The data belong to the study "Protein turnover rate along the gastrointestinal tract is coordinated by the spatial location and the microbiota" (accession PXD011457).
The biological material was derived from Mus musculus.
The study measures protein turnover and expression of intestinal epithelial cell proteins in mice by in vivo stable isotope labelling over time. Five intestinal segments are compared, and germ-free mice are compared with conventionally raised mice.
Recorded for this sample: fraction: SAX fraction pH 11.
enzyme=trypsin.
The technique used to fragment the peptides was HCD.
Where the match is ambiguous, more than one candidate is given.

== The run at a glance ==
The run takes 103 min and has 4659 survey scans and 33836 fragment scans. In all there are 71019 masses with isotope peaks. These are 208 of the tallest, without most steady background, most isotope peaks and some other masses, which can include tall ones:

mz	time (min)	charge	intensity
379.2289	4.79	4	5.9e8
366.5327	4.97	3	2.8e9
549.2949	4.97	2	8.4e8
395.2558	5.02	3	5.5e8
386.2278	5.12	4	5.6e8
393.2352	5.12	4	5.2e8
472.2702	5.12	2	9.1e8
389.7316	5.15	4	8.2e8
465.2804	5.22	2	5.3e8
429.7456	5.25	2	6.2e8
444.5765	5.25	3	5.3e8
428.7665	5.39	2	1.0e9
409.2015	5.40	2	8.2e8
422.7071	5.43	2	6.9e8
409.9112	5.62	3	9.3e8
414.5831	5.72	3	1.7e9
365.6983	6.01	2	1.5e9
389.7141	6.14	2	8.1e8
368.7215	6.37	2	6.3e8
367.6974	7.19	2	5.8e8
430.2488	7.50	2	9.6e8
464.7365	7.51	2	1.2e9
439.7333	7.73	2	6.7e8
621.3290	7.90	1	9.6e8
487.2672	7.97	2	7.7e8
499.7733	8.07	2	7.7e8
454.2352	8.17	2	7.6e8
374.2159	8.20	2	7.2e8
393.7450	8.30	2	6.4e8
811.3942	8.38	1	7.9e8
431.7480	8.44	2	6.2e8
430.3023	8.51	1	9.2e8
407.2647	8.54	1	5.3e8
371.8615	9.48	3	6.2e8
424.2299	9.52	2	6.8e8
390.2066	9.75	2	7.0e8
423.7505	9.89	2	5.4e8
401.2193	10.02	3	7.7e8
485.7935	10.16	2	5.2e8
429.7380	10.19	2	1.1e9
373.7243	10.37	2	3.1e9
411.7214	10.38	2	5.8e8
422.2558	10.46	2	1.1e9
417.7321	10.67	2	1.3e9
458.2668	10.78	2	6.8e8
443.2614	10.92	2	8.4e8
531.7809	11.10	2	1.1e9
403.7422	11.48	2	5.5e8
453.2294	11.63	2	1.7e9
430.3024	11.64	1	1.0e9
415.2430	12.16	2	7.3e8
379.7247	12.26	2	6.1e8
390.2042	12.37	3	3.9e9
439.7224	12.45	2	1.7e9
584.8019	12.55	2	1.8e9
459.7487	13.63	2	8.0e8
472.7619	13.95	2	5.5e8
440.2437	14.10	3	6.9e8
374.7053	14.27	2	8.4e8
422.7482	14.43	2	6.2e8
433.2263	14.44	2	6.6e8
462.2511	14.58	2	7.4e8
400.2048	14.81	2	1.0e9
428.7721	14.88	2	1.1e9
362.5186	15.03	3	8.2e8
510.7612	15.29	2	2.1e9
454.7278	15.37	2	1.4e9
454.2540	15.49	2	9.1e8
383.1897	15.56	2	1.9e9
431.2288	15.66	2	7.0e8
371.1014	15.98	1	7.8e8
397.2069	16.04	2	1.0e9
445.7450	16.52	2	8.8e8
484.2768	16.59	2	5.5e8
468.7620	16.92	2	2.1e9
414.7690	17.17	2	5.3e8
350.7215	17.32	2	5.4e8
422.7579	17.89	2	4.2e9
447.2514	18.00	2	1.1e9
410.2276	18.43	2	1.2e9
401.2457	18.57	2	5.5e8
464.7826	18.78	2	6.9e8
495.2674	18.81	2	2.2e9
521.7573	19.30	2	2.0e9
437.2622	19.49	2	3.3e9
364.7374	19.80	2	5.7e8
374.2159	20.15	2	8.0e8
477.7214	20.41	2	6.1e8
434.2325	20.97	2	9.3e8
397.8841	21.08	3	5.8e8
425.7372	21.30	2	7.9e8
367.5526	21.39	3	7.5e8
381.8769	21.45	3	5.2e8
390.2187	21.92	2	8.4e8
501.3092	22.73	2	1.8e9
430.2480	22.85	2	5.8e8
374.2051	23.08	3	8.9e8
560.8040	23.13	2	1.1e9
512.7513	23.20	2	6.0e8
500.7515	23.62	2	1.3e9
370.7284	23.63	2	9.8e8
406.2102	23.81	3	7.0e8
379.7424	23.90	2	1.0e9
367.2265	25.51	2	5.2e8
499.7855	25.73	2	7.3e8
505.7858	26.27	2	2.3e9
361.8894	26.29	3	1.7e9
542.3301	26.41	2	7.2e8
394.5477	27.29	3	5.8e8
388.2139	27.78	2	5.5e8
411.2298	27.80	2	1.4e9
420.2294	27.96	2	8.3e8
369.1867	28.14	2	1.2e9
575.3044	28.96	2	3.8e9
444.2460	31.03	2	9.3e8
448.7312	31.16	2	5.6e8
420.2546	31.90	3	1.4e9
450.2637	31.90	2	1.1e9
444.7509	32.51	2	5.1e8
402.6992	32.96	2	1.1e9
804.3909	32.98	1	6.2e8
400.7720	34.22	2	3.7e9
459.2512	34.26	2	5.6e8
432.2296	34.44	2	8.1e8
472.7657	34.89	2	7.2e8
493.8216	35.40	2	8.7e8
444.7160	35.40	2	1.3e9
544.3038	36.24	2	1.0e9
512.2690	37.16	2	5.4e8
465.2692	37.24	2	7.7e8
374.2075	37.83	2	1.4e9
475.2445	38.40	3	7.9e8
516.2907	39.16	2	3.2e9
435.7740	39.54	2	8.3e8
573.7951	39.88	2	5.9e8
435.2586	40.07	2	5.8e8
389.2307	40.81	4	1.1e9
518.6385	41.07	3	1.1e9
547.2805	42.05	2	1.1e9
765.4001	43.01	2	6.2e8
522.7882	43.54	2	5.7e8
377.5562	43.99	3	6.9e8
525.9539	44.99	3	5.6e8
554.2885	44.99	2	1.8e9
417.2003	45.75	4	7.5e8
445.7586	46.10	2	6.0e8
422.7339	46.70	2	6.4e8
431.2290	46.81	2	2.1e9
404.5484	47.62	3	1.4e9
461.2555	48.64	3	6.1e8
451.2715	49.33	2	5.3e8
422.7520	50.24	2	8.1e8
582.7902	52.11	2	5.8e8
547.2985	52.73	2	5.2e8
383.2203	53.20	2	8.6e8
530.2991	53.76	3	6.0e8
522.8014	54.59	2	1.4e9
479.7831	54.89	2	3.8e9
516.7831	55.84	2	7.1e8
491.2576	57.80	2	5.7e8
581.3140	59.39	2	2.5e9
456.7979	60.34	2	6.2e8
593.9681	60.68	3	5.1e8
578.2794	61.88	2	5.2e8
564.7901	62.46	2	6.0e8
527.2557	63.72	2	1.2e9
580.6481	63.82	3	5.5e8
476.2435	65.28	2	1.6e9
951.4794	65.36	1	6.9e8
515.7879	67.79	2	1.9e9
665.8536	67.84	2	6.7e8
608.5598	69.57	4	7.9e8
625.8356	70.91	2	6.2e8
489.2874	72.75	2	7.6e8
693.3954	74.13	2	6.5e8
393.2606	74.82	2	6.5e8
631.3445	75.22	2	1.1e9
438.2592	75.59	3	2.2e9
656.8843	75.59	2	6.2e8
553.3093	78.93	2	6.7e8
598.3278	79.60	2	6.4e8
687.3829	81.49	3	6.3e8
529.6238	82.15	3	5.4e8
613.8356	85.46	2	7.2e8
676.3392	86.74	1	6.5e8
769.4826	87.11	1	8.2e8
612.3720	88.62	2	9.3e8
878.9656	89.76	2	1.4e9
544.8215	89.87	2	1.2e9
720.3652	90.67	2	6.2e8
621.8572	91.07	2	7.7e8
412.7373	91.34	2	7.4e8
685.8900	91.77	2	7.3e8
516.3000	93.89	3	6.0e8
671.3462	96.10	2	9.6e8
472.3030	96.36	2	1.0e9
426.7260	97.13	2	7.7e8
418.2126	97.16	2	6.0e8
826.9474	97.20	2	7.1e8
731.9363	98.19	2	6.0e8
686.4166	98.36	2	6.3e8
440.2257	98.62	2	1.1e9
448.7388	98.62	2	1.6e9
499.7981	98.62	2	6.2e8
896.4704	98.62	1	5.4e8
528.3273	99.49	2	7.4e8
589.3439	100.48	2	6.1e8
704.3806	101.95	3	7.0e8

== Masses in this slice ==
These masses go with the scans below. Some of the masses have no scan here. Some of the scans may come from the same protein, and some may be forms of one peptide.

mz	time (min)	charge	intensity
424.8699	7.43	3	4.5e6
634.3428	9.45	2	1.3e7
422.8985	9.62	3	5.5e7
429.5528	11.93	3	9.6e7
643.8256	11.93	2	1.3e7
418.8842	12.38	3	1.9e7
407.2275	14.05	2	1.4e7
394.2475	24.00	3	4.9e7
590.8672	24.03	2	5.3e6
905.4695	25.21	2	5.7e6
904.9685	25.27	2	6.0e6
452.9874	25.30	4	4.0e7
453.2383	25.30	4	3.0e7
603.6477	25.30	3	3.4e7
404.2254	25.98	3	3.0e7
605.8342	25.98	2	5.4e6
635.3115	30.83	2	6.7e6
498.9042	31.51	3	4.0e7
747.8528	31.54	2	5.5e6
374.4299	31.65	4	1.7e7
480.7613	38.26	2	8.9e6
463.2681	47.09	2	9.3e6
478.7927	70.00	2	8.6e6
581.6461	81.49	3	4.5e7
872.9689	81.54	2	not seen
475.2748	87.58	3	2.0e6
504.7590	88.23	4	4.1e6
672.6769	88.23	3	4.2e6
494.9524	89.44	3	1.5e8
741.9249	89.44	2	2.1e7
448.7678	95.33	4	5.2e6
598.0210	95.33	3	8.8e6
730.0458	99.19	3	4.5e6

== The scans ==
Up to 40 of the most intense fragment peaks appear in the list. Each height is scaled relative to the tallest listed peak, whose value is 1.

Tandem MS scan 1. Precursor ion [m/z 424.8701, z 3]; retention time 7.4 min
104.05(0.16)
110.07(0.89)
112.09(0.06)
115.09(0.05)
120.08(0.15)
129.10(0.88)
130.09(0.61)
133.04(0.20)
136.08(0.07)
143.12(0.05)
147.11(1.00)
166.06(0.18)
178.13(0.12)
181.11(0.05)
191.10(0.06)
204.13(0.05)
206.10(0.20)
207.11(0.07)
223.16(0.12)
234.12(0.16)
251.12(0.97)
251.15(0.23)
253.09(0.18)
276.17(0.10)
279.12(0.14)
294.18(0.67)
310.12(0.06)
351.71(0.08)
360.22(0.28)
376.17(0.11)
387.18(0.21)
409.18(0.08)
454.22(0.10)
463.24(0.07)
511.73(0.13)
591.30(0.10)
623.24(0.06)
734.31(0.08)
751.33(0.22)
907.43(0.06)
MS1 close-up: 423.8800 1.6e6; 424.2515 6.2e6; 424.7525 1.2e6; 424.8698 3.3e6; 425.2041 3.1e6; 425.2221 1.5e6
Rank 1: LHDGVC[Carbamidomethyl]QRC[Carbamidomethyl]K - confident, 99%
From: Uncharacterized protein C9orf85 homolog (Q9CQ90)
Fragment assignments: 110.07 is immonium H, 112.09 is immonium R-NH3, 129.10 is y(1)-H2O+, 130.09 is y(1)-NH3+, 133.04 is immonium C(cam), 147.11 is y(1)+, 223.16 is a(2)+, 251.15 is b(2)+, 253.09 is HD internal, 310.12 is HDG internal, 376.17 is y(5)++, 387.18 is y(9)+++, 409.18 is HDGV internal, 454.22 is y(7)++, 463.24 is y(3)+, 511.73 is y(8)++, 591.30 is y(4)+, 734.31 is y(5)-NH3+, 751.33 is y(5)+, 907.43 is y(7)+

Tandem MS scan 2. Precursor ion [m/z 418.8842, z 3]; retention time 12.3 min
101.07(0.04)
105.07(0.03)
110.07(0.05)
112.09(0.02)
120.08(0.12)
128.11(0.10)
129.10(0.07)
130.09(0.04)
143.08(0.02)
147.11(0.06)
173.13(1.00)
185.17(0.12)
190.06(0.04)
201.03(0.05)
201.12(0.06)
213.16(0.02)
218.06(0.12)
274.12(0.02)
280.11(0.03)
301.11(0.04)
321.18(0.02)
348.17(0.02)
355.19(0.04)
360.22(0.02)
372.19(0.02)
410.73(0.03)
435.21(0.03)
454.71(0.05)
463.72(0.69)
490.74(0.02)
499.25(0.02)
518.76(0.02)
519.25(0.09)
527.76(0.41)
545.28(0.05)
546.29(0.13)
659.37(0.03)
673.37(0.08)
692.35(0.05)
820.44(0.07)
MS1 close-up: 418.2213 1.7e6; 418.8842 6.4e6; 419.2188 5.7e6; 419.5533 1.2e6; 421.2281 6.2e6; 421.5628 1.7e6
Rank 1: SIGC[Carbamidomethyl]FGSRSRK - leaning, 75%
From: Plakophilin-2 (Pkp2, Q9CQ73), if the peptide is right
Fragment assignments: 112.09 is immonium R-NH3, 120.08 is immonium F, 129.10 is y(1)-H2O+, 130.09 is y(1)-NH3+, 147.11 is y(1)+, 173.13 is a(2)+, 190.06 is GC[Carbamidomethyl]-CO internal, 201.12 is b(2)+, 218.06 is GC[Carbamidomethyl] internal, 410.73 is y(7)-NH3++, 490.74 is y(8)-NH3++, 499.25 is y(8)++, 518.76 is y(9)-H2O++, 519.25 is y(9)-NH3++, 527.76 is y(9)++, 673.37 is y(6)-NH3+, 820.44 is y(7)-NH3+

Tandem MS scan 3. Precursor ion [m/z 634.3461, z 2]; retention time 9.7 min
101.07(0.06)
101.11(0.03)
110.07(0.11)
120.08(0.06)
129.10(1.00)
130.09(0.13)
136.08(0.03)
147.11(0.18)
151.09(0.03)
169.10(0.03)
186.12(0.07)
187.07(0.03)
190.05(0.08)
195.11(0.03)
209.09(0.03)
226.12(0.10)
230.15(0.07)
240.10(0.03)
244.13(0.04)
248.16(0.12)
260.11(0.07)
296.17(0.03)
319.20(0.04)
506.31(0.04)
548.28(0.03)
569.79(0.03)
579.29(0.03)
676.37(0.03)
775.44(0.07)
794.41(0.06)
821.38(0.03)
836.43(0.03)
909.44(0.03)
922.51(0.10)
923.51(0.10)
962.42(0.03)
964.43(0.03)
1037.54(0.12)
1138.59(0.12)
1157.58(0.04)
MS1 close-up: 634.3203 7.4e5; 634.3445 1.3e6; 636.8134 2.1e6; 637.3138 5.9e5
Rank 1: KTDFVNSRTAK via the M+1 peak - confident, 99%
From: Plakophilin-2 (Pkp2, Q9CQ73)
Fragment assignments: 101.11 is a(1)+, 120.08 is immonium F, 129.10 is y(1)-H2O+, 130.09 is y(1)-NH3+, 147.11 is y(1)+, 230.15 is b(2)+, 319.20 is y(3)+, 569.79 is y(10)++, 676.37 is y(6)+, 775.44 is y(7)+, 922.51 is y(8)+, 923.51 is y(8)+ 13C, 1037.54 is y(9)+, 1138.59 is y(10)+

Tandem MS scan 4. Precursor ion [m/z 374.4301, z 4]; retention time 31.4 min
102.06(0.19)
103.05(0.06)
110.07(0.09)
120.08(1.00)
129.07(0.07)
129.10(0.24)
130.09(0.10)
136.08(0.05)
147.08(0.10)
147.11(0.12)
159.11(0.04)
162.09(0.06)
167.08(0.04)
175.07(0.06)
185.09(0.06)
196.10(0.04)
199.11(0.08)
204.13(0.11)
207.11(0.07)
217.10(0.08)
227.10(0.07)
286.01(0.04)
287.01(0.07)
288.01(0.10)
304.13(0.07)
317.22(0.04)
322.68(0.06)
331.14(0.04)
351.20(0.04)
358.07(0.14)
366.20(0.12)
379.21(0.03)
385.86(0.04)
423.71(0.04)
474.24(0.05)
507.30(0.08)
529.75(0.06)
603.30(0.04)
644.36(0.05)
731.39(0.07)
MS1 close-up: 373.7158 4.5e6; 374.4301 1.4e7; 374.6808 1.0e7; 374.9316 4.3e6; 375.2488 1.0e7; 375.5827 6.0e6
Rank 1: FSSPETDSHRFGK - confident, 99%
From: Carnitine O-palmitoyltransferase 1, liver isoform (Cpt1a, P97742)
Fragment assignments: 102.06 is immonium E, 110.07 is immonium H, 120.08 is immonium F, 129.10 is y(1)-H2O+, 130.09 is y(1)-NH3+, 147.08 is SS-CO internal, 147.11 is y(1)+, 167.08 is SP-H2O internal, 175.07 is SS internal, 185.09 is SP internal, 199.11 is PE-CO internal, 204.13 is y(2)+, 207.11 is a(2)+, 217.10 is b(2)-H2O+, 227.10 is PE internal, 304.13 is b(3)-H2O+, 322.68 is y(5)++, 351.20 is y(3)+, 366.20 is y(6)++, 423.71 is y(7)++, 474.24 is y(8)++, 507.30 is y(4)+, 529.75 is y(9)-H2O++, 644.36 is y(5)+, 731.39 is y(6)+

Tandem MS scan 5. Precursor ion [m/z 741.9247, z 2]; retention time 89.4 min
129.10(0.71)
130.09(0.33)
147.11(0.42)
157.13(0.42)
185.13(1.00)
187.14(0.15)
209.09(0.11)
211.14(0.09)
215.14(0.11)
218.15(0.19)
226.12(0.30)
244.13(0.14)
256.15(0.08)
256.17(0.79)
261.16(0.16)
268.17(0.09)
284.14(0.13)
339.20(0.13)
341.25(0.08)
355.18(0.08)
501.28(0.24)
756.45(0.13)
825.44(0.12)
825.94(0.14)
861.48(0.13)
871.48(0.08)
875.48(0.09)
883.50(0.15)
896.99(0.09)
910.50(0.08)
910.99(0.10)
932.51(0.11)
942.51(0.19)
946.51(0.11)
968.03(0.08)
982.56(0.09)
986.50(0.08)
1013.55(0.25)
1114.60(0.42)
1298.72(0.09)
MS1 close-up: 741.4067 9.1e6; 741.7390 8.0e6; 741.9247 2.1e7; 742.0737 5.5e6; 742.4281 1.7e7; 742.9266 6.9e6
Rank 1: LAALTAADRVPWAK - confident, 99%
From: Carnitine O-palmitoyltransferase 1, liver isoform (Cpt1a, P97742)
Fragment assignments: 129.10 is y(1)-H2O+, 130.09 is y(1)-NH3+, 147.11 is y(1)+, 157.13 is a(2)+, 185.13 is b(2)+, 187.14 is LT-CO internal, 215.14 is LT internal, 218.15 is y(2)+, 226.12 is TAA-H2O internal, 244.13 is TAA internal, 256.15 is PW-CO internal, 256.17 is b(3)+, 284.14 is PW internal, 355.18 is PWA internal, 501.28 is y(4)+, 756.45 is y(6)+, 871.48 is y(7)+, 883.50 is b(9)+, 942.51 is y(8)+, 982.56 is b(10)+, 1013.55 is y(9)+, 1114.60 is y(10)+, 1298.72 is y(12)+

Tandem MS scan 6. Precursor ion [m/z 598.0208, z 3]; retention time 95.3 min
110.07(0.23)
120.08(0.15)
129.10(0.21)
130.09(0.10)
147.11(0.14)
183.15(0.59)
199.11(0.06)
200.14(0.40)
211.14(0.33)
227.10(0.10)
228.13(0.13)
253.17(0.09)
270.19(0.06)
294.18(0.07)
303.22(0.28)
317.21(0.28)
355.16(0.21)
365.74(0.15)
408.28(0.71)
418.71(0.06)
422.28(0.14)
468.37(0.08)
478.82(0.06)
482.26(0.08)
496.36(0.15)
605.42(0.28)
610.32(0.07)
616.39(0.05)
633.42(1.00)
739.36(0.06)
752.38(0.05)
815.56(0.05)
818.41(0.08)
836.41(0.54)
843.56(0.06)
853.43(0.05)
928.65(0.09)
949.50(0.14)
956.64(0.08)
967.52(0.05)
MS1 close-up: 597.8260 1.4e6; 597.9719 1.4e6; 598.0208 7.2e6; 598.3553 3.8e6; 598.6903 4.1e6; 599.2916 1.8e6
Rank 1: LRLLHPIIPEQSTFK - confident, 99%
From: Protein SGT1 homolog (Sugt1, Q9CX34)
Fragment assignments: 110.07 is immonium H, 120.08 is immonium F, 129.10 is y(1)-H2O+, 130.09 is y(1)-NH3+, 147.11 is y(1)+, 183.15 is PI-CO internal, 199.11 is PE-CO internal, 211.14 is PI internal, 227.10 is PE internal, 253.17 is b(2)-NH3+, 270.19 is b(2)+, 294.18 is y(2)+, 317.21 is b(5)++, 355.16 is PEQ internal, 365.74 is b(6)++, 418.71 is y(7)++, 422.28 is b(7)++, 468.37 is a(4)+, 478.82 is b(8)++, 482.26 is y(4)+, 496.36 is b(4)+, 605.42 is a(5)+, 610.32 is y(5)+, 616.39 is b(5)-NH3+, 633.42 is b(5)+, 739.36 is y(6)+, 815.56 is a(7)+, 818.41 is y(7)-H2O+, 836.41 is y(7)+, 843.56 is b(7)+, 928.65 is a(8)+, 949.50 is y(8)+, 956.64 is b(8)+

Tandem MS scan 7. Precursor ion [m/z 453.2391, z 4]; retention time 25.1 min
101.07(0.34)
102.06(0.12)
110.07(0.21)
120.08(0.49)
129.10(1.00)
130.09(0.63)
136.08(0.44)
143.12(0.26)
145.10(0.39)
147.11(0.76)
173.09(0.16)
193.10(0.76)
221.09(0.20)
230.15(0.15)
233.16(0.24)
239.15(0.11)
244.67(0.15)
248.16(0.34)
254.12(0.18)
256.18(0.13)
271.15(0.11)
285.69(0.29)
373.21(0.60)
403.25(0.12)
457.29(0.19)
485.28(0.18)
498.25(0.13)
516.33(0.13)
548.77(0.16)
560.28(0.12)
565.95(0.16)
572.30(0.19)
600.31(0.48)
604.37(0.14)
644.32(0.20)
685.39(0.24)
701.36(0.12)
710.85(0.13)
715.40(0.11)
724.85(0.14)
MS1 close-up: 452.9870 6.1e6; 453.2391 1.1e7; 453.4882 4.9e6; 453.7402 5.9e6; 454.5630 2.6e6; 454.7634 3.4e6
Rank 1: INRTLDTTGRMSSQTK via the M+1 peak - fairly confident, 90%
From: Carnitine O-palmitoyltransferase 1, liver isoform (Cpt1a, P97742)
Fragment assignments: 101.07 is immonium Q, 129.10 is y(1)-H2O+, 130.09 is y(1)-NH3+, 147.11 is y(1)+, 230.15 is y(2)-H2O+, 248.16 is y(2)+, 457.29 is a(4)+, 485.28 is b(4)+, 498.25 is y(9)++, 548.77 is y(10)++, 565.95 is y(15)+++

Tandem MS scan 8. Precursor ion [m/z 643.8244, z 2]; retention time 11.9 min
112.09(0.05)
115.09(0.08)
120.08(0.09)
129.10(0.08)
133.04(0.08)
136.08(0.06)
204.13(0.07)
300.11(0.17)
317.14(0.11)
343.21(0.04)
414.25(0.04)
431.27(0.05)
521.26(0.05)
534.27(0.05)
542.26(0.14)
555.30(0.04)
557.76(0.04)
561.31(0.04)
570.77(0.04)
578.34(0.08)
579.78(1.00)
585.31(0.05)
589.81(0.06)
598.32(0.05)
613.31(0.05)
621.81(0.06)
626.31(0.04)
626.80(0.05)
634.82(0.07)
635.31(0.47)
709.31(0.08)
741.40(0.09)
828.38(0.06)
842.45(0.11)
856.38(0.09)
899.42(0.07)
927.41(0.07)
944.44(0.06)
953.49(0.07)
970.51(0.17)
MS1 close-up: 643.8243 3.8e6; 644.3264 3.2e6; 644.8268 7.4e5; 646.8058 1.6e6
Rank 1: C[Carbamidomethyl]RQTYFARGK - confident, 99%
From: Carnitine O-palmitoyltransferase 1, liver isoform (Cpt1a, P97742)
Fragment assignments: 112.09 is immonium R-NH3, 120.08 is immonium F, 129.10 is y(1)-H2O+, 133.04 is a(1)+, 136.08 is immonium Y, 204.13 is y(2)+, 300.11 is b(2)-NH3+, 317.14 is b(2)+, 343.21 is y(3)-NH3+, 414.25 is y(4)-NH3+, 431.27 is y(4)+, 542.26 is b(8)++, 555.30 is y(9)-NH3++, 561.31 is y(5)-NH3+, 570.77 is b(9)++, 578.34 is y(5)+, 634.82 is precursor-H2O++, 635.31 is precursor-NH3++, 709.31 is b(5)+, 741.40 is y(6)+, 828.38 is a(6)+, 842.45 is y(7)+, 856.38 is b(6)+, 899.42 is a(7)+, 927.41 is b(7)+, 953.49 is y(8)-NH3+, 970.51 is y(8)+

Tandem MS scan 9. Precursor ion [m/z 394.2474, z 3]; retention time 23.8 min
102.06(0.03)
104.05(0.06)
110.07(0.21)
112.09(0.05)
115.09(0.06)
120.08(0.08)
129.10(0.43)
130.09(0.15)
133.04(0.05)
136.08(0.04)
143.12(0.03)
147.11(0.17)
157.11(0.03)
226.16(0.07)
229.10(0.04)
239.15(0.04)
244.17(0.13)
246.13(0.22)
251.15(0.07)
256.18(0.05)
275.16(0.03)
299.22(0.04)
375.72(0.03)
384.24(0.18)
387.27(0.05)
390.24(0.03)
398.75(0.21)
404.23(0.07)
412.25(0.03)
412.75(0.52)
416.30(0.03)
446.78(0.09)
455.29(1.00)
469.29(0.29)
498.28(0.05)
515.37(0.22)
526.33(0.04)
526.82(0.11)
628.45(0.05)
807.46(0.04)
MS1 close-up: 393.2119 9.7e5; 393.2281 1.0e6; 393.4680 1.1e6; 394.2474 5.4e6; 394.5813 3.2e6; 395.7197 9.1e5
Rank 1: RVNQLRGIPK - confident, 99%
From: Plakophilin-2 (Pkp2, Q9CQ73)
Fragment assignments: 112.09 is immonium R-NH3, 120.08 is b(2)-NH3++, 129.10 is y(1)-H2O+, 130.09 is y(1)-NH3+, 147.11 is y(1)+, 226.16 is y(2)-H2O+, 239.15 is b(2)-NH3+, 244.17 is y(2)+, 256.18 is b(2)+, 375.72 is b(6)-NH3++, 384.24 is b(6)++, 404.23 is b(7)-NH3++, 412.75 is b(7)++, 469.29 is b(8)++, 498.28 is b(4)+, 807.46 is b(7)-NH3+

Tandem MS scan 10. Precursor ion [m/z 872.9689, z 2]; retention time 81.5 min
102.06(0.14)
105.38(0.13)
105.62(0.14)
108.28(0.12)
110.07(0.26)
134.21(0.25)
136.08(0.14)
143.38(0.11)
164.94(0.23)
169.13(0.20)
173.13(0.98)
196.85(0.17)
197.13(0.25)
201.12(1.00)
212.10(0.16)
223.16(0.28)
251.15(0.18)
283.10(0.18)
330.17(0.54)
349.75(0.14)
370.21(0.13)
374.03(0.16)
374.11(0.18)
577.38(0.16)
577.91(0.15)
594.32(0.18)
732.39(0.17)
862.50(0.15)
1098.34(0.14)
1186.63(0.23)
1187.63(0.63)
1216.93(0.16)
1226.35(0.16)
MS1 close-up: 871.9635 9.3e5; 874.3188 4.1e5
Rank 1: SLELNPNNC[Carbamidomethyl]TALLRK via the M+2 peak - tentative, 55%
From: Protein SGT1 homolog (Sugt1, Q9CX34), if the peptide is right
Fragment assignments: 102.06 is immonium E, 173.13 is a(2)+, 201.12 is b(2)+, 330.17 is b(3)+, 1186.63 is y(10)+, 1187.63 is y(10)+ 13C

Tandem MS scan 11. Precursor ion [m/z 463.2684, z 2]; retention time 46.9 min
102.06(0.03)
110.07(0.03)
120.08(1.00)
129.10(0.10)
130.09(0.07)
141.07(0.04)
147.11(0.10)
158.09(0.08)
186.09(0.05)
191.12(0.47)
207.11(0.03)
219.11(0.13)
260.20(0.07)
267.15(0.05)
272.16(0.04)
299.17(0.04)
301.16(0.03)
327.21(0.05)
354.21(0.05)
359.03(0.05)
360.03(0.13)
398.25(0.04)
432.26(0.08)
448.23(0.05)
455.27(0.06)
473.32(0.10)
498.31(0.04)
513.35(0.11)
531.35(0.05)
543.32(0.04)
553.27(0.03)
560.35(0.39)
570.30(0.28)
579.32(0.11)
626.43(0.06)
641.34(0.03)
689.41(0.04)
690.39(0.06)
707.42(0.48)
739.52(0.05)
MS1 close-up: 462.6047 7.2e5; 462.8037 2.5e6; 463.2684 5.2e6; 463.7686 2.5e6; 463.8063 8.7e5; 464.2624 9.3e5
Rank 1: AFFSGRLK - confident, 99%
From: Peroxisomal multifunctional enzyme type 2 (Hsd17b4, P51660)
Fragment assignments: 120.08 is immonium F, 129.10 is y(1)-H2O+, 130.09 is y(1)-NH3+, 147.11 is y(1)+, 191.12 is a(2)+, 219.11 is b(2)+, 260.20 is y(2)+, 301.16 is SGR internal, 354.21 is y(6)++, 448.23 is FSGR internal, 473.32 is y(4)+, 543.32 is y(5)-NH3+, 560.35 is y(5)+, 689.41 is y(6)-H2O+, 690.39 is y(6)-NH3+, 707.42 is y(6)+
Probably mixed in: RAVAGDASESALLK (3+), giving 327.21 is b(3)+, 398.25 is b(4)+, 455.27 is b(5)+, 531.35 is y(5)+, 570.30 is b(6)+, 641.34 is b(7)+

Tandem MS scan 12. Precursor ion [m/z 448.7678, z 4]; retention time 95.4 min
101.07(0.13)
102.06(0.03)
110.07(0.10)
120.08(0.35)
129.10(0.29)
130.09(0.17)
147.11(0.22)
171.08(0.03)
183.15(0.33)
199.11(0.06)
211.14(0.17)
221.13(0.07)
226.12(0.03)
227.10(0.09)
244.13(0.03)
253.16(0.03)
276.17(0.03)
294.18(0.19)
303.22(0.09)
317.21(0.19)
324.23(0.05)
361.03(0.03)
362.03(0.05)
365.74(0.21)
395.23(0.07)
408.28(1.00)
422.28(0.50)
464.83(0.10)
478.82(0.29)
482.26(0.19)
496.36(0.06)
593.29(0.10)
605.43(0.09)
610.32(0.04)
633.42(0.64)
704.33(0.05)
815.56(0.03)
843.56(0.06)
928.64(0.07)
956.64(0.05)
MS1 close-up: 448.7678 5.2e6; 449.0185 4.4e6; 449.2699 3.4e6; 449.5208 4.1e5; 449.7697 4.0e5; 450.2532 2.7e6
Same neutral mass as scan 6, in a different charge state and at about the same time. Recurring here: scan 6's b(7)+, b(7)++, b(8)+, b(8)++, y(1)+, y(2)+, y(4)+ and y(5)+.
Rank 1: LRLLHPIIPEQSTFK - confident, 99%
From: Protein SGT1 homolog (Sugt1, Q9CX34)
Fragment assignments: 101.07 is immonium Q, 102.06 is immonium E, 110.07 is immonium H, 120.08 is immonium F, 129.10 is y(1)-H2O+, 130.09 is y(1)-NH3+, 147.11 is y(1)+, 183.15 is PI-CO internal, 199.11 is PE-CO internal, 211.14 is PI internal, 227.10 is PE internal, 253.16 is b(2)-NH3+, 276.17 is y(2)-H2O+, 294.18 is y(2)+, 317.21 is b(5)++, 324.23 is PII internal, 365.74 is b(6)++, 395.23 is y(3)+, 422.28 is b(7)++, 478.82 is b(8)++, 482.26 is y(4)+, 496.36 is b(4)+, 593.29 is y(5)-NH3+, 605.43 is a(5)+, 610.32 is y(5)+, 633.42 is b(5)+, 815.56 is a(7)+, 843.56 is b(7)+, 928.64 is a(8)+, 956.64 is b(8)+

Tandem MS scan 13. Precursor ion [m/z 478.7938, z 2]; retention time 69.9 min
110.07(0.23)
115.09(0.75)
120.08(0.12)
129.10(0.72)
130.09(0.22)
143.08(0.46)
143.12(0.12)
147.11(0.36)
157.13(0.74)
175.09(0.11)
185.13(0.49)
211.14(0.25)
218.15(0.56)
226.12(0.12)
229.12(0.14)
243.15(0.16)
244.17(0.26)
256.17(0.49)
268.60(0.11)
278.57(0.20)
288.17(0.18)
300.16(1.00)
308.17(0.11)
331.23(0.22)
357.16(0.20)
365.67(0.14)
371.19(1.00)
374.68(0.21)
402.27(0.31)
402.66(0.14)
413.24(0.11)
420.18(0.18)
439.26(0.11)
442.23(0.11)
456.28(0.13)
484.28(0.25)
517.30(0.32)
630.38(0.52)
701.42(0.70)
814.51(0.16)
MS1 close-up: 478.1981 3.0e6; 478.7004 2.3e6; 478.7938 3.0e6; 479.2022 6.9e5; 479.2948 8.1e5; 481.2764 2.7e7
Rank 1: AALAIDAIAK - confident, 99%
From: Apoptosis facilitator Bcl-2-like protein 14 (Bcl2l14, Q9CPT0)
Fragment assignments: 115.09 is a(2)+, 129.10 is y(1)-H2O+, 130.09 is y(1)-NH3+, 143.08 is b(2)+, 147.11 is y(1)+, 218.15 is y(2)+, 256.17 is b(3)+, 300.16 is AID internal, 331.23 is y(3)+, 371.19 is AIDA internal, 402.27 is y(4)+, 413.24 is LAID internal, 517.30 is y(5)+, 630.38 is y(6)+, 701.42 is y(7)+, 814.51 is y(8)+

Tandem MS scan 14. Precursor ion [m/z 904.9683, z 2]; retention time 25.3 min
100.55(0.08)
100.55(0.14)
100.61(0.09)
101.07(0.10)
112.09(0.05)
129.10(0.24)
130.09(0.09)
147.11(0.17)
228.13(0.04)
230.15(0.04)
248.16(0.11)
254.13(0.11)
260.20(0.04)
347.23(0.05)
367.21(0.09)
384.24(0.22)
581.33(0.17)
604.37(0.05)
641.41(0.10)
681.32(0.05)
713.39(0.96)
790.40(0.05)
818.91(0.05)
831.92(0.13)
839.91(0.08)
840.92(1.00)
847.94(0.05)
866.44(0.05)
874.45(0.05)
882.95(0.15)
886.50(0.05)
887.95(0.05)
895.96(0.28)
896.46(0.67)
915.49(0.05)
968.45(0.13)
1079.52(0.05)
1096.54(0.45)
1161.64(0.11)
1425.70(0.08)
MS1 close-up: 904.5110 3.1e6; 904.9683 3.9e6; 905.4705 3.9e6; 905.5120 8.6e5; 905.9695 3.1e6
Rank 1: INRTLDTTGRMSSQTK - fairly confident, 90%
From: Carnitine O-palmitoyltransferase 1, liver isoform (Cpt1a, P97742)
Fragment assignments: 101.07 is immonium Q, 112.09 is immonium R-NH3, 129.10 is y(1)-H2O+, 130.09 is y(1)-NH3+, 147.11 is y(1)+, 228.13 is b(2)+, 230.15 is y(2)-H2O+, 248.16 is y(2)+, 367.21 is b(3)-NH3+, 384.24 is b(3)+, 681.32 is y(6)+, 713.39 is b(6)+, 831.92 is b(15)++, 839.91 is y(15)-NH3++, 895.96 is precursor-H2O++, 896.46 is precursor-NH3++, 915.49 is b(8)+, 1079.52 is y(10)-NH3+, 1096.54 is y(10)+, 1425.70 is y(13)+

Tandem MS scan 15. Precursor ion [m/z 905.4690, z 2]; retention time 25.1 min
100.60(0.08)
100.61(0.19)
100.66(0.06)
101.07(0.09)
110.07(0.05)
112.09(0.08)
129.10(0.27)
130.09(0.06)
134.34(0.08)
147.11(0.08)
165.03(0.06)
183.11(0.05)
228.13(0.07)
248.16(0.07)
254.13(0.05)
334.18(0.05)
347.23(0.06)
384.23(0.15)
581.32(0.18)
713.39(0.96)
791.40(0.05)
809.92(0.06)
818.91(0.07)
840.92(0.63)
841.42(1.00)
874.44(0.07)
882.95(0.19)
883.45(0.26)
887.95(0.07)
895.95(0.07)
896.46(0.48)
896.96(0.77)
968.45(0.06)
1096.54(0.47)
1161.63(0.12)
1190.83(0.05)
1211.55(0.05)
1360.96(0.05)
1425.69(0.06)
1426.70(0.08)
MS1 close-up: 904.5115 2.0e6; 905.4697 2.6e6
Rank 1: INRTLDTTGRMSSQTK via the M+1 peak - fairly confident, 90%
From: Carnitine O-palmitoyltransferase 1, liver isoform (Cpt1a, P97742)
Fragment assignments: 101.07 is immonium Q, 112.09 is immonium R-NH3, 129.10 is y(1)-H2O+, 130.09 is y(1)-NH3+, 147.11 is y(1)+, 228.13 is b(2)+, 248.16 is y(2)+, 384.23 is b(3)+, 713.39 is b(6)+, 791.40 is y(14)++, 895.95 is precursor-H2O++, 896.46 is precursor-NH3++, 896.96 is precursor-NH3++ 13C, 1096.54 is y(10)+, 1211.55 is y(11)+, 1425.69 is y(13)+, 1426.70 is y(13)+ 13C

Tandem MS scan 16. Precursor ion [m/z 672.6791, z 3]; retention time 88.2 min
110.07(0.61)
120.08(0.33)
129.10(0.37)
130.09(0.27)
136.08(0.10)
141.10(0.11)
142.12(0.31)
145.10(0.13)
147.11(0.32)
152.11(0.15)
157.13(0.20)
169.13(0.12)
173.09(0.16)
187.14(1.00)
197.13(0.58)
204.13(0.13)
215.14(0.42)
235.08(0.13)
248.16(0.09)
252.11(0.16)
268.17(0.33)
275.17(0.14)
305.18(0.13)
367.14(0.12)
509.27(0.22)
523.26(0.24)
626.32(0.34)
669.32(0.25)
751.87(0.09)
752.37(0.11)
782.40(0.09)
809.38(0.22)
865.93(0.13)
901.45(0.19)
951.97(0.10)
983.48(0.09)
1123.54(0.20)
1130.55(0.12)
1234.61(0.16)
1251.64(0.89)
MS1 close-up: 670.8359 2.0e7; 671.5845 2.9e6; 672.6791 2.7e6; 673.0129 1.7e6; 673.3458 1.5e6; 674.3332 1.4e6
Rank 1: LTAIDNHPMNRMLGFGTK - confident, 99%
From: Apoptosis facilitator Bcl-2-like protein 14 (Bcl2l14, Q9CPT0)
Fragment assignments: 110.07 is immonium H, 120.08 is immonium F, 129.10 is y(1)-H2O+, 130.09 is y(1)-NH3+, 145.10 is TA-CO internal, 147.11 is y(1)+, 173.09 is TA internal, 187.14 is a(2)+, 197.13 is b(2)-H2O+, 215.14 is b(2)+, 248.16 is y(2)+, 252.11 is NH internal, 268.17 is b(3)-H2O+, 305.18 is y(3)+, 367.14 is DNH internal, 509.27 is y(5)+, 626.32 is y(11)++, 751.87 is y(13)++, 752.37 is y(13)++ 13C, 809.38 is y(14)++, 865.93 is y(15)++, 901.45 is y(16)++, 951.97 is y(17)++, 1234.61 is y(11)-NH3+, 1251.64 is y(11)+

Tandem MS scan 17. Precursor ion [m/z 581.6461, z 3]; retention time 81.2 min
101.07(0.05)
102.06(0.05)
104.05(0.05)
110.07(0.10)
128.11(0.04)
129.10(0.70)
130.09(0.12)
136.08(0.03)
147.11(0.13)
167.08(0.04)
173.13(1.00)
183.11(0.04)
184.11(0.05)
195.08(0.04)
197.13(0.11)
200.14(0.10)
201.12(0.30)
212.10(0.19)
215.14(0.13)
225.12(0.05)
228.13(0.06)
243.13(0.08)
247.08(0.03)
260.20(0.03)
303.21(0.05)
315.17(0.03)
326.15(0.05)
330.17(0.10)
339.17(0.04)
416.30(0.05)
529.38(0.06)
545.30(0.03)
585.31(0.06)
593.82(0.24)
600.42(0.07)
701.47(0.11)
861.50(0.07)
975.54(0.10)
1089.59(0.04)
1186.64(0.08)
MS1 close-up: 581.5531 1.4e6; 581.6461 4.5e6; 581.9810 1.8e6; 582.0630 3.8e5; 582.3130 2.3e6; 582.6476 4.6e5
Rank 1: SLELNPNNC[Carbamidomethyl]TALLRK - confident, 99%
From: Protein SGT1 homolog (Sugt1, Q9CX34)
Fragment assignments: 102.06 is immonium E, 129.10 is y(1)-H2O+, 130.09 is y(1)-NH3+, 147.11 is y(1)+, 173.13 is a(2)+, 183.11 is b(2)-H2O+, 184.11 is NP-CO internal, 200.14 is y(3)-NH3++, 201.12 is b(2)+, 212.10 is NP internal, 215.14 is LE-CO internal, 225.12 is LE-H2O internal, 228.13 is LN internal, 243.13 is LE internal, 303.21 is y(2)+, 326.15 is NPN internal, 330.17 is b(3)+, 416.30 is y(3)+, 529.38 is y(4)+, 545.30 is y(9)++, 585.31 is y(10)-NH3++, 593.82 is y(10)++, 600.42 is y(5)+, 701.47 is y(6)+, 861.50 is y(7)+, 975.54 is y(8)+, 1089.59 is y(9)+, 1186.64 is y(10)+

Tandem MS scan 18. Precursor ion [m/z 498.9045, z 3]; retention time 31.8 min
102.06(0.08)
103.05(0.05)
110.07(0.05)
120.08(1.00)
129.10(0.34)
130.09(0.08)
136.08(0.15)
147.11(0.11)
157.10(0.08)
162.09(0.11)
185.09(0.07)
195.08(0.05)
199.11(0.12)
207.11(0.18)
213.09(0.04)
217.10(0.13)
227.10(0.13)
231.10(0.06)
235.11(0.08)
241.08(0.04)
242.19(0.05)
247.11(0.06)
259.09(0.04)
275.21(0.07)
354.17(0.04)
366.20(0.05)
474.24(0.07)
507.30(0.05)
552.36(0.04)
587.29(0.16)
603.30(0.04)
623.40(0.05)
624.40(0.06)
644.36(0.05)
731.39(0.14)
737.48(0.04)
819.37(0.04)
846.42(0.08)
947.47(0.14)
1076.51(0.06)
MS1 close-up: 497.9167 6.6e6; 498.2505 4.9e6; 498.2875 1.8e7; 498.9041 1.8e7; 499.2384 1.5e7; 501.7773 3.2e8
The same neutral mass as scan 4, at another charge and at about the same time. The peaks in common include scan 4's y(1)+, y(4)+, y(5)+, y(6)+, y(6)++ and y(8)++.
Rank 1: FSSPETDSHRFGK - confident, 99%
From: Carnitine O-palmitoyltransferase 1, liver isoform (Cpt1a, P97742)
Fragment assignments: 102.06 is immonium E, 110.07 is immonium H, 120.08 is immonium F, 129.10 is y(1)-H2O+, 130.09 is y(1)-NH3+, 147.11 is y(1)+, 157.10 is SP-CO internal, 185.09 is SP internal, 199.11 is PE-CO internal, 207.11 is a(2)+, 213.09 is ET-H2O internal, 217.10 is b(2)-H2O+, 227.10 is PE internal, 231.10 is ET internal, 235.11 is b(2)+, 366.20 is y(6)++, 474.24 is y(8)++, 507.30 is y(4)+, 587.29 is y(10)++, 644.36 is y(5)+, 731.39 is y(6)+, 846.42 is y(7)+, 947.47 is y(8)+, 1076.51 is y(9)+

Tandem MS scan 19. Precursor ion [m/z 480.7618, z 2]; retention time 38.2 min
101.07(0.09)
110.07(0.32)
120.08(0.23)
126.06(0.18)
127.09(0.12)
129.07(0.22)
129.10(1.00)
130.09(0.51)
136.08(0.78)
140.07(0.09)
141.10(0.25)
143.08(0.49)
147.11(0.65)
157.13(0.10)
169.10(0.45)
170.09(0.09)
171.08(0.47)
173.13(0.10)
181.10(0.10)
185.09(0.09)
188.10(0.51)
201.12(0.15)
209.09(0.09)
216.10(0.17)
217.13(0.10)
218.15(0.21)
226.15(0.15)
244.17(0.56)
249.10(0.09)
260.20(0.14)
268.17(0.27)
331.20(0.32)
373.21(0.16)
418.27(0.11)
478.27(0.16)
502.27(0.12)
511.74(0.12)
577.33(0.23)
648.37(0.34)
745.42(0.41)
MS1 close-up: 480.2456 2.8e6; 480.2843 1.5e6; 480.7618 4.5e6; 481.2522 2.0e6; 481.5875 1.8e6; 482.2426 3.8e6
Rank 1: NTPAVFSPK - confident, 99%
From: Apoptosis facilitator Bcl-2-like protein 14 (Bcl2l14, Q9CPT0)
Fragment assignments: 120.08 is immonium F, 129.10 is y(1)-H2O+, 130.09 is y(1)-NH3+, 147.11 is y(1)+, 188.10 is a(2)+, 216.10 is b(2)+, 226.15 is y(2)-H2O+, 244.17 is y(2)+, 268.17 is PAV internal, 331.20 is y(3)+, 373.21 is y(7)++, 478.27 is y(4)+, 502.27 is PAVFS internal, 577.33 is y(5)+, 648.37 is y(6)+, 745.42 is y(7)+

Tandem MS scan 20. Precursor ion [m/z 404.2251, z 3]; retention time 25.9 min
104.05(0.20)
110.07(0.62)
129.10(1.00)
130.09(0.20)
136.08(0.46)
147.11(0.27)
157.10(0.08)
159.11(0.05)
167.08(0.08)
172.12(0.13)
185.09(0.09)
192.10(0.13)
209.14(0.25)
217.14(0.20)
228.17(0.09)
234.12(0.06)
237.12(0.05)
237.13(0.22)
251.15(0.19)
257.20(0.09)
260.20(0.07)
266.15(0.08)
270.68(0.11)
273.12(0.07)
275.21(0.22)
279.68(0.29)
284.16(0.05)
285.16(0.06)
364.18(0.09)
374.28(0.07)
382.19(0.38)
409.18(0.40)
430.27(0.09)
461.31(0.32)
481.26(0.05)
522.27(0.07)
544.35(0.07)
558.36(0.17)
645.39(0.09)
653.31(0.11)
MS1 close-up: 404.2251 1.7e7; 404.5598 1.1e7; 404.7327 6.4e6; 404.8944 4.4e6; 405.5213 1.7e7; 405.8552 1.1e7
Rank 1: MLHVGDPSVKK - confident, 99%
From: Plakophilin-2 (Pkp2, Q9CQ73)
Fragment assignments: 104.05 is immonium M, 110.07 is immonium H, 129.10 is y(1)-H2O+, 130.09 is y(1)-NH3+, 147.11 is y(1)+, 157.10 is VG internal, 167.08 is PS-H2O internal, 185.09 is PS internal, 209.14 is HV-CO internal, 217.14 is a(2)+, 228.17 is VK internal, 237.13 is HV internal, 251.15 is LH internal, 257.20 is y(2)-H2O+, 266.15 is PSV-H2O internal, 270.68 is y(5)-H2O++, 275.21 is y(2)+, 279.68 is y(5)++, 284.16 is PSV internal, 364.18 is b(3)-H2O+, 374.28 is y(3)+, 382.19 is b(3)+, 409.18 is HVGD internal, 461.31 is y(4)+, 481.26 is b(4)+, 558.36 is y(5)+, 653.31 is b(6)+

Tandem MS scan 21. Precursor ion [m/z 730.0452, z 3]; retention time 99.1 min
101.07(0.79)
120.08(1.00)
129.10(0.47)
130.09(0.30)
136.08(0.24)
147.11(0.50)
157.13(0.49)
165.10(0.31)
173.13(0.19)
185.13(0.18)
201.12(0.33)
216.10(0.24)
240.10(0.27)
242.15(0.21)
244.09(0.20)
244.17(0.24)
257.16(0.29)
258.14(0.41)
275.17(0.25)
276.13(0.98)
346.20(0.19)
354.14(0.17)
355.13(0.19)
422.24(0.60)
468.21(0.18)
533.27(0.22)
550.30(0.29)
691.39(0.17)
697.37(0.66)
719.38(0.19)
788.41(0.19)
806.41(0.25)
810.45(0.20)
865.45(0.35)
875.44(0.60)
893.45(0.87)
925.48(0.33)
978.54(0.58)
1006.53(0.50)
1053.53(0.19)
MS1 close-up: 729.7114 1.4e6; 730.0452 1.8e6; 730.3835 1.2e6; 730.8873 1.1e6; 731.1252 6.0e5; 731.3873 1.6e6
Rank 1: no confident match

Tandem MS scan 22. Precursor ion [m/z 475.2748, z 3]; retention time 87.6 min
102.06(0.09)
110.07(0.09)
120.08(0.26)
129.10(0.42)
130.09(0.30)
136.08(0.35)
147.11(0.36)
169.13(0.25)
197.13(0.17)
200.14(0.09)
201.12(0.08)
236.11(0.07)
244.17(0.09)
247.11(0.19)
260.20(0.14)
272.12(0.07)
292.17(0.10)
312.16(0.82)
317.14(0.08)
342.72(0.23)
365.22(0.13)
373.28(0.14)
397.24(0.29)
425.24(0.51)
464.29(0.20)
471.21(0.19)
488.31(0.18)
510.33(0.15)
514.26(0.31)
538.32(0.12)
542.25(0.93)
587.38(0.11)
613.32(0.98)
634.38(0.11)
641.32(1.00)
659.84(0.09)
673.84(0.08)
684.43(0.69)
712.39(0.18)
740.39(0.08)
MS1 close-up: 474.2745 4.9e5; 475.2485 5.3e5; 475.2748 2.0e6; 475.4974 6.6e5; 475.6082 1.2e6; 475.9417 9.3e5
Rank 1: RC[Carbamidomethyl]PGAVVPVDLLK - confident, 99%
From: Constitutive coactivator of PPAR-gamma-like protein 2 (Fam120c, Q8C3F2)
Fragment assignments: 129.10 is y(1)-H2O+, 130.09 is y(1)-NH3+, 147.11 is y(1)+, 169.13 is VP-CO internal, 197.13 is VP internal, 236.11 is b(4)++, 260.20 is y(2)+, 312.16 is b(6)-H2O++, 317.14 is b(2)+, 342.72 is y(6)++, 373.28 is y(3)+, 425.24 is PVDL internal, 471.21 is b(4)+, 488.31 is y(4)+, 514.26 is a(5)+, 538.32 is PVDLL internal, 542.25 is b(5)+, 587.38 is y(5)+, 613.32 is a(6)+, 641.32 is b(6)+, 684.43 is y(6)+, 712.39 is a(7)+, 740.39 is b(7)+

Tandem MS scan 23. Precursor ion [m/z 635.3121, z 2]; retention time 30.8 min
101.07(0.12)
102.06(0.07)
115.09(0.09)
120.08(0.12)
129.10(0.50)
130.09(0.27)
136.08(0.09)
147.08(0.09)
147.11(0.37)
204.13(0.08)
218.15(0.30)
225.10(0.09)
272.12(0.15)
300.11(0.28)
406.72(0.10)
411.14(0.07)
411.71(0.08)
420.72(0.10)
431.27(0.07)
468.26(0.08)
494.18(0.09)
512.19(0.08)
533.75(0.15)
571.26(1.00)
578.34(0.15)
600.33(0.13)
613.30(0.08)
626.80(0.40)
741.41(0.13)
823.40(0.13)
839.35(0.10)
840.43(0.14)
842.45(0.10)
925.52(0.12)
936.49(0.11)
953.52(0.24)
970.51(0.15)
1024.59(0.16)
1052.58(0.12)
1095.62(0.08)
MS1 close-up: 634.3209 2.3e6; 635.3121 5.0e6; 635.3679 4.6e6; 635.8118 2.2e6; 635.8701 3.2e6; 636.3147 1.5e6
Relative to scan 8, the neutral mass is about 17.02 Da lighter. Shared peaks include scan 8's y(2)+, y(4)+, y(5)+, y(6)+, y(7)+ and y(8)+. Shifted by that mass, divided by the ion's charge: scan 8's b(2)+ to 300.11, b(6)+ to 839.35, b(8)++ to 533.75.
Rank 1: C[Pyro-carbamidomethyl]RQTYFARGK - leaning, 75%
From: Carnitine O-palmitoyltransferase 1, liver isoform (Cpt1a, P97742), if the peptide is right
Fragment assignments: 101.07 is immonium Q, 120.08 is immonium F, 129.10 is y(1)-H2O+, 130.09 is y(1)-NH3+, 136.08 is immonium Y, 147.11 is y(1)+, 204.13 is y(2)+, 272.12 is a(2)+, 300.11 is b(2)+, 411.14 is b(3)-NH3+, 431.27 is y(4)+, 512.19 is b(4)-NH3+, 533.75 is b(8)++, 578.34 is y(5)+, 626.80 is precursor-NH3++, 741.41 is y(6)+, 839.35 is b(6)+, 842.45 is y(7)+, 970.51 is y(8)+

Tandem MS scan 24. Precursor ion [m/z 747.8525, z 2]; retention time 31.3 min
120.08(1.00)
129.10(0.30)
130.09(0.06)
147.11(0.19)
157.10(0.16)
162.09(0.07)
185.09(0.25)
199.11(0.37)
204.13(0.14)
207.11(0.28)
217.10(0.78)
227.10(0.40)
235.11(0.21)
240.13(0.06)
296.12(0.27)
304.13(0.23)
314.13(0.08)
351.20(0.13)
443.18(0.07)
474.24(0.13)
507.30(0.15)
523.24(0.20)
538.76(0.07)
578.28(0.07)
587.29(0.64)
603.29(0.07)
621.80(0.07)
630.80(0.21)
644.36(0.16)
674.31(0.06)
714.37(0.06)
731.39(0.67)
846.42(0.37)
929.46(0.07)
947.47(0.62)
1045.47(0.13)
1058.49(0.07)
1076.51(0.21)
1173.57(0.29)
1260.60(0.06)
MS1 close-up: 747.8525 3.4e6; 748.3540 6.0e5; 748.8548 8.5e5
Same neutral mass as scan 4, at another charge and at about the same time. The peaks in common include scan 4's y(1)+, y(2)+, y(3)+, y(4)+, y(5)+, y(6)+ and y(8)++.
Rank 1: FSSPETDSHRFGK - confident, 99%
From: Carnitine O-palmitoyltransferase 1, liver isoform (Cpt1a, P97742)
Fragment assignments: 120.08 is immonium F, 129.10 is y(1)-H2O+, 130.09 is y(1)-NH3+, 147.11 is y(1)+, 157.10 is SP-CO internal, 185.09 is SP internal, 199.11 is PE-CO internal, 204.13 is y(2)+, 207.11 is a(2)+, 217.10 is b(2)-H2O+, 227.10 is PE internal, 235.11 is b(2)+, 296.12 is SPE-H2O internal, 304.13 is b(3)-H2O+, 314.13 is SPE internal, 351.20 is y(3)+, 443.18 is PETD internal, 474.24 is y(8)++, 507.30 is y(4)+, 538.76 is y(9)++, 578.28 is y(10)-H2O++, 587.29 is y(10)++, 621.80 is y(11)-H2O++, 630.80 is y(11)++, 644.36 is y(5)+, 674.31 is y(12)++, 714.37 is y(6)-NH3+, 731.39 is y(6)+, 846.42 is y(7)+, 929.46 is y(8)-H2O+, 947.47 is y(8)+, 1076.51 is y(9)+, 1173.57 is y(10)+, 1260.60 is y(11)+

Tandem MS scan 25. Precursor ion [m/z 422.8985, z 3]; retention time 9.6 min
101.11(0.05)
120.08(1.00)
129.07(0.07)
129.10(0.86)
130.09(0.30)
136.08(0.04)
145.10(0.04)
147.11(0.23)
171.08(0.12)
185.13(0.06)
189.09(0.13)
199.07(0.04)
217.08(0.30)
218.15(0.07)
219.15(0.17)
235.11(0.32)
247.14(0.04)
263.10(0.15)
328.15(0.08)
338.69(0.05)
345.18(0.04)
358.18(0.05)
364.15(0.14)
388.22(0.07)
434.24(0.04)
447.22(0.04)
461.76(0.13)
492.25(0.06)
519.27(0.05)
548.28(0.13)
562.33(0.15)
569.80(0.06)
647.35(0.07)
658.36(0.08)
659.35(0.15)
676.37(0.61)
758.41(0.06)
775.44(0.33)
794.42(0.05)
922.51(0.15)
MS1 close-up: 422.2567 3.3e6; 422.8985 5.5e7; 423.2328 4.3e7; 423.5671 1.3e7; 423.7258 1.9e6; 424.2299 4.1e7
Rank 1: KTDFVNSRTAK - confident, 99%
From: Plakophilin-2 (Pkp2, Q9CQ73)
Fragment assignments: 101.11 is a(1)+, 120.08 is immonium F, 129.10 is y(1)-H2O+, 130.09 is y(1)-NH3+, 147.11 is y(1)+, 189.09 is TD-CO internal, 199.07 is TD-H2O internal, 217.08 is TD internal, 218.15 is y(2)+, 219.15 is FV-CO internal, 235.11 is DF-CO internal, 247.14 is FV internal, 263.10 is DF internal, 328.15 is b(3)-NH3+, 338.69 is y(6)++, 345.18 is b(3)+, 358.18 is NSR internal, 364.15 is TDF internal, 388.22 is y(7)++, 461.76 is y(8)++, 492.25 is b(4)+, 519.27 is y(9)++, 562.33 is y(5)+, 569.80 is y(10)++, 658.36 is y(6)-H2O+, 659.35 is y(6)-NH3+, 676.37 is y(6)+, 758.41 is y(7)-NH3+, 775.44 is y(7)+, 922.51 is y(8)+

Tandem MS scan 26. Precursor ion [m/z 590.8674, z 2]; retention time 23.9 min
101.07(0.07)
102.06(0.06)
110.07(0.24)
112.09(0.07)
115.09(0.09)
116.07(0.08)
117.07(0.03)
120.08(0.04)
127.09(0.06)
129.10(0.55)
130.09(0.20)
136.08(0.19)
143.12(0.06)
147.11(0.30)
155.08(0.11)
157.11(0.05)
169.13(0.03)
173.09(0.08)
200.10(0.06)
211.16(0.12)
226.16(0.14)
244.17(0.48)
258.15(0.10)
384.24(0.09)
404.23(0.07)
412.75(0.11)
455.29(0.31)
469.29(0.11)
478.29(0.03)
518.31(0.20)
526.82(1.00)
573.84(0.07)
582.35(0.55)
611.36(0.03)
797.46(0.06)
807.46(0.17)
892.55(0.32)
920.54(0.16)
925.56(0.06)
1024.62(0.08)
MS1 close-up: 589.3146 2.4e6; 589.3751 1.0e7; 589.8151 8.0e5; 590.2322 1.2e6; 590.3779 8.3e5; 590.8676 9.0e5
Same neutral mass as scan 9, at another charge and at about the same time. Shared peaks include that scan's b(6)++, b(7)++, b(8)++, y(1)+ and y(2)+.
Rank 1: RVNQLRGIPK - confident, 99%
From: Plakophilin-2 (Pkp2, Q9CQ73)
Fragment assignments: 101.07 is immonium Q, 112.09 is immonium R-NH3, 129.10 is y(1)-H2O+, 130.09 is y(1)-NH3+, 147.11 is y(1)+, 226.16 is y(2)-H2O+, 244.17 is y(2)+, 384.24 is b(6)++, 404.23 is b(7)-NH3++, 412.75 is b(7)++, 469.29 is b(8)++, 582.35 is precursor-NH3++, 611.36 is b(5)+, 807.46 is b(7)-NH3+, 920.54 is b(8)-NH3+, 925.56 is y(8)+, 1024.62 is y(9)+

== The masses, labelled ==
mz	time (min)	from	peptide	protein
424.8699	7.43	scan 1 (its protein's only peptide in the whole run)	LHDGVC[Carbamidomethyl]QRC[Carbamidomethyl]K	Uncharacterized protein C9orf85 homolog (Q9CQ90) (rests on one peptide)
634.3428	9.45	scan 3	KTDFVNSRTAK via the M+1 peak	Pkp2
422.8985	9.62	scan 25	KTDFVNSRTAK	Pkp2
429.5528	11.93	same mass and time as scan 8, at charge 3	C[Carbamidomethyl]RQTYFARGK	Cpt1a
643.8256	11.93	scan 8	C[Carbamidomethyl]RQTYFARGK	Cpt1a
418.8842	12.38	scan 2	SIGC[Carbamidomethyl]FGSRSRK (uncertain)	Pkp2, if the peptide is right
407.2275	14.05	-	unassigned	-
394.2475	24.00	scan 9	RVNQLRGIPK	Pkp2
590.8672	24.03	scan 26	RVNQLRGIPK	Pkp2
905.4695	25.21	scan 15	INRTLDTTGRMSSQTK via the M+1 peak	Cpt1a
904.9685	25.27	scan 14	INRTLDTTGRMSSQTK	Cpt1a
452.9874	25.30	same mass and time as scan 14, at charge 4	INRTLDTTGRMSSQTK	Cpt1a
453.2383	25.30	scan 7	INRTLDTTGRMSSQTK via the M+1 peak	Cpt1a
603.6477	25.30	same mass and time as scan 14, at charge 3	INRTLDTTGRMSSQTK	Cpt1a
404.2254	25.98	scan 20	MLHVGDPSVKK	Pkp2
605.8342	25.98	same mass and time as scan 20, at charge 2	MLHVGDPSVKK	Pkp2
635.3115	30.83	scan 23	C[Pyro-carbamidomethyl]RQTYFARGK (uncertain)	Cpt1a, if the peptide is right
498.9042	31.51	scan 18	FSSPETDSHRFGK	Cpt1a
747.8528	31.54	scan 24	FSSPETDSHRFGK	Cpt1a
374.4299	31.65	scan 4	FSSPETDSHRFGK	Cpt1a
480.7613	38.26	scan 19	NTPAVFSPK	Bcl2l14
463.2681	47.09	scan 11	AFFSGRLK	Hsd17b4
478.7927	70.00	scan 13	AALAIDAIAK	Bcl2l14
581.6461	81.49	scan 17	SLELNPNNC[Carbamidomethyl]TALLRK	Sugt1
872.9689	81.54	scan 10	SLELNPNNC[Carbamidomethyl]TALLRK via the M+2 peak (uncertain)	Sugt1, if the peptide is right
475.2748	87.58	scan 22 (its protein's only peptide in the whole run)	RC[Carbamidomethyl]PGAVVPVDLLK	Fam120c (rests on one peptide)
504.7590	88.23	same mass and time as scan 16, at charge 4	LTAIDNHPMNRMLGFGTK	Bcl2l14
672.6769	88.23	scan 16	LTAIDNHPMNRMLGFGTK	Bcl2l14
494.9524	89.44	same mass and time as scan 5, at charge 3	LAALTAADRVPWAK	Cpt1a
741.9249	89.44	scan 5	LAALTAADRVPWAK	Cpt1a
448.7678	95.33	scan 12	LRLLHPIIPEQSTFK	Sugt1
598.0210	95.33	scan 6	LRLLHPIIPEQSTFK	Sugt1
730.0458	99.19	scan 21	unassigned	-

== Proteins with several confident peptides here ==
- Scans 3, 9, 20, 25 and 26: 3 peptides of Plakophilin-2 (Pkp2, Q9CQ73). These scans cover residues 348-357, 651-661 and 778-788 of its 795 residues. Scan 2 may belong here too.
- Scans 4, 5, 7, 8, 14, 15, 18 and 24: 4 peptides of Carnitine O-palmitoyltransferase 1, liver isoform (Cpt1a, P97742). These scans cover residues 87-102, 380-403 and 740-752 of its 773 residues. Scan 23 may belong here too.
- Scans 6, 12 and 17: 2 peptides of Protein SGT1 homolog (Sugt1, Q9CX34). These scans cover residues 71-85 and 193-207 of its 336 residues. Scan 10 may belong here too.
- Scans 13, 16 and 19: 3 peptides of Apoptosis facilitator Bcl-2-like protein 14 (Bcl2l14, Q9CPT0). These scans cover residues 38-46 and 273-300 of its 328 residues.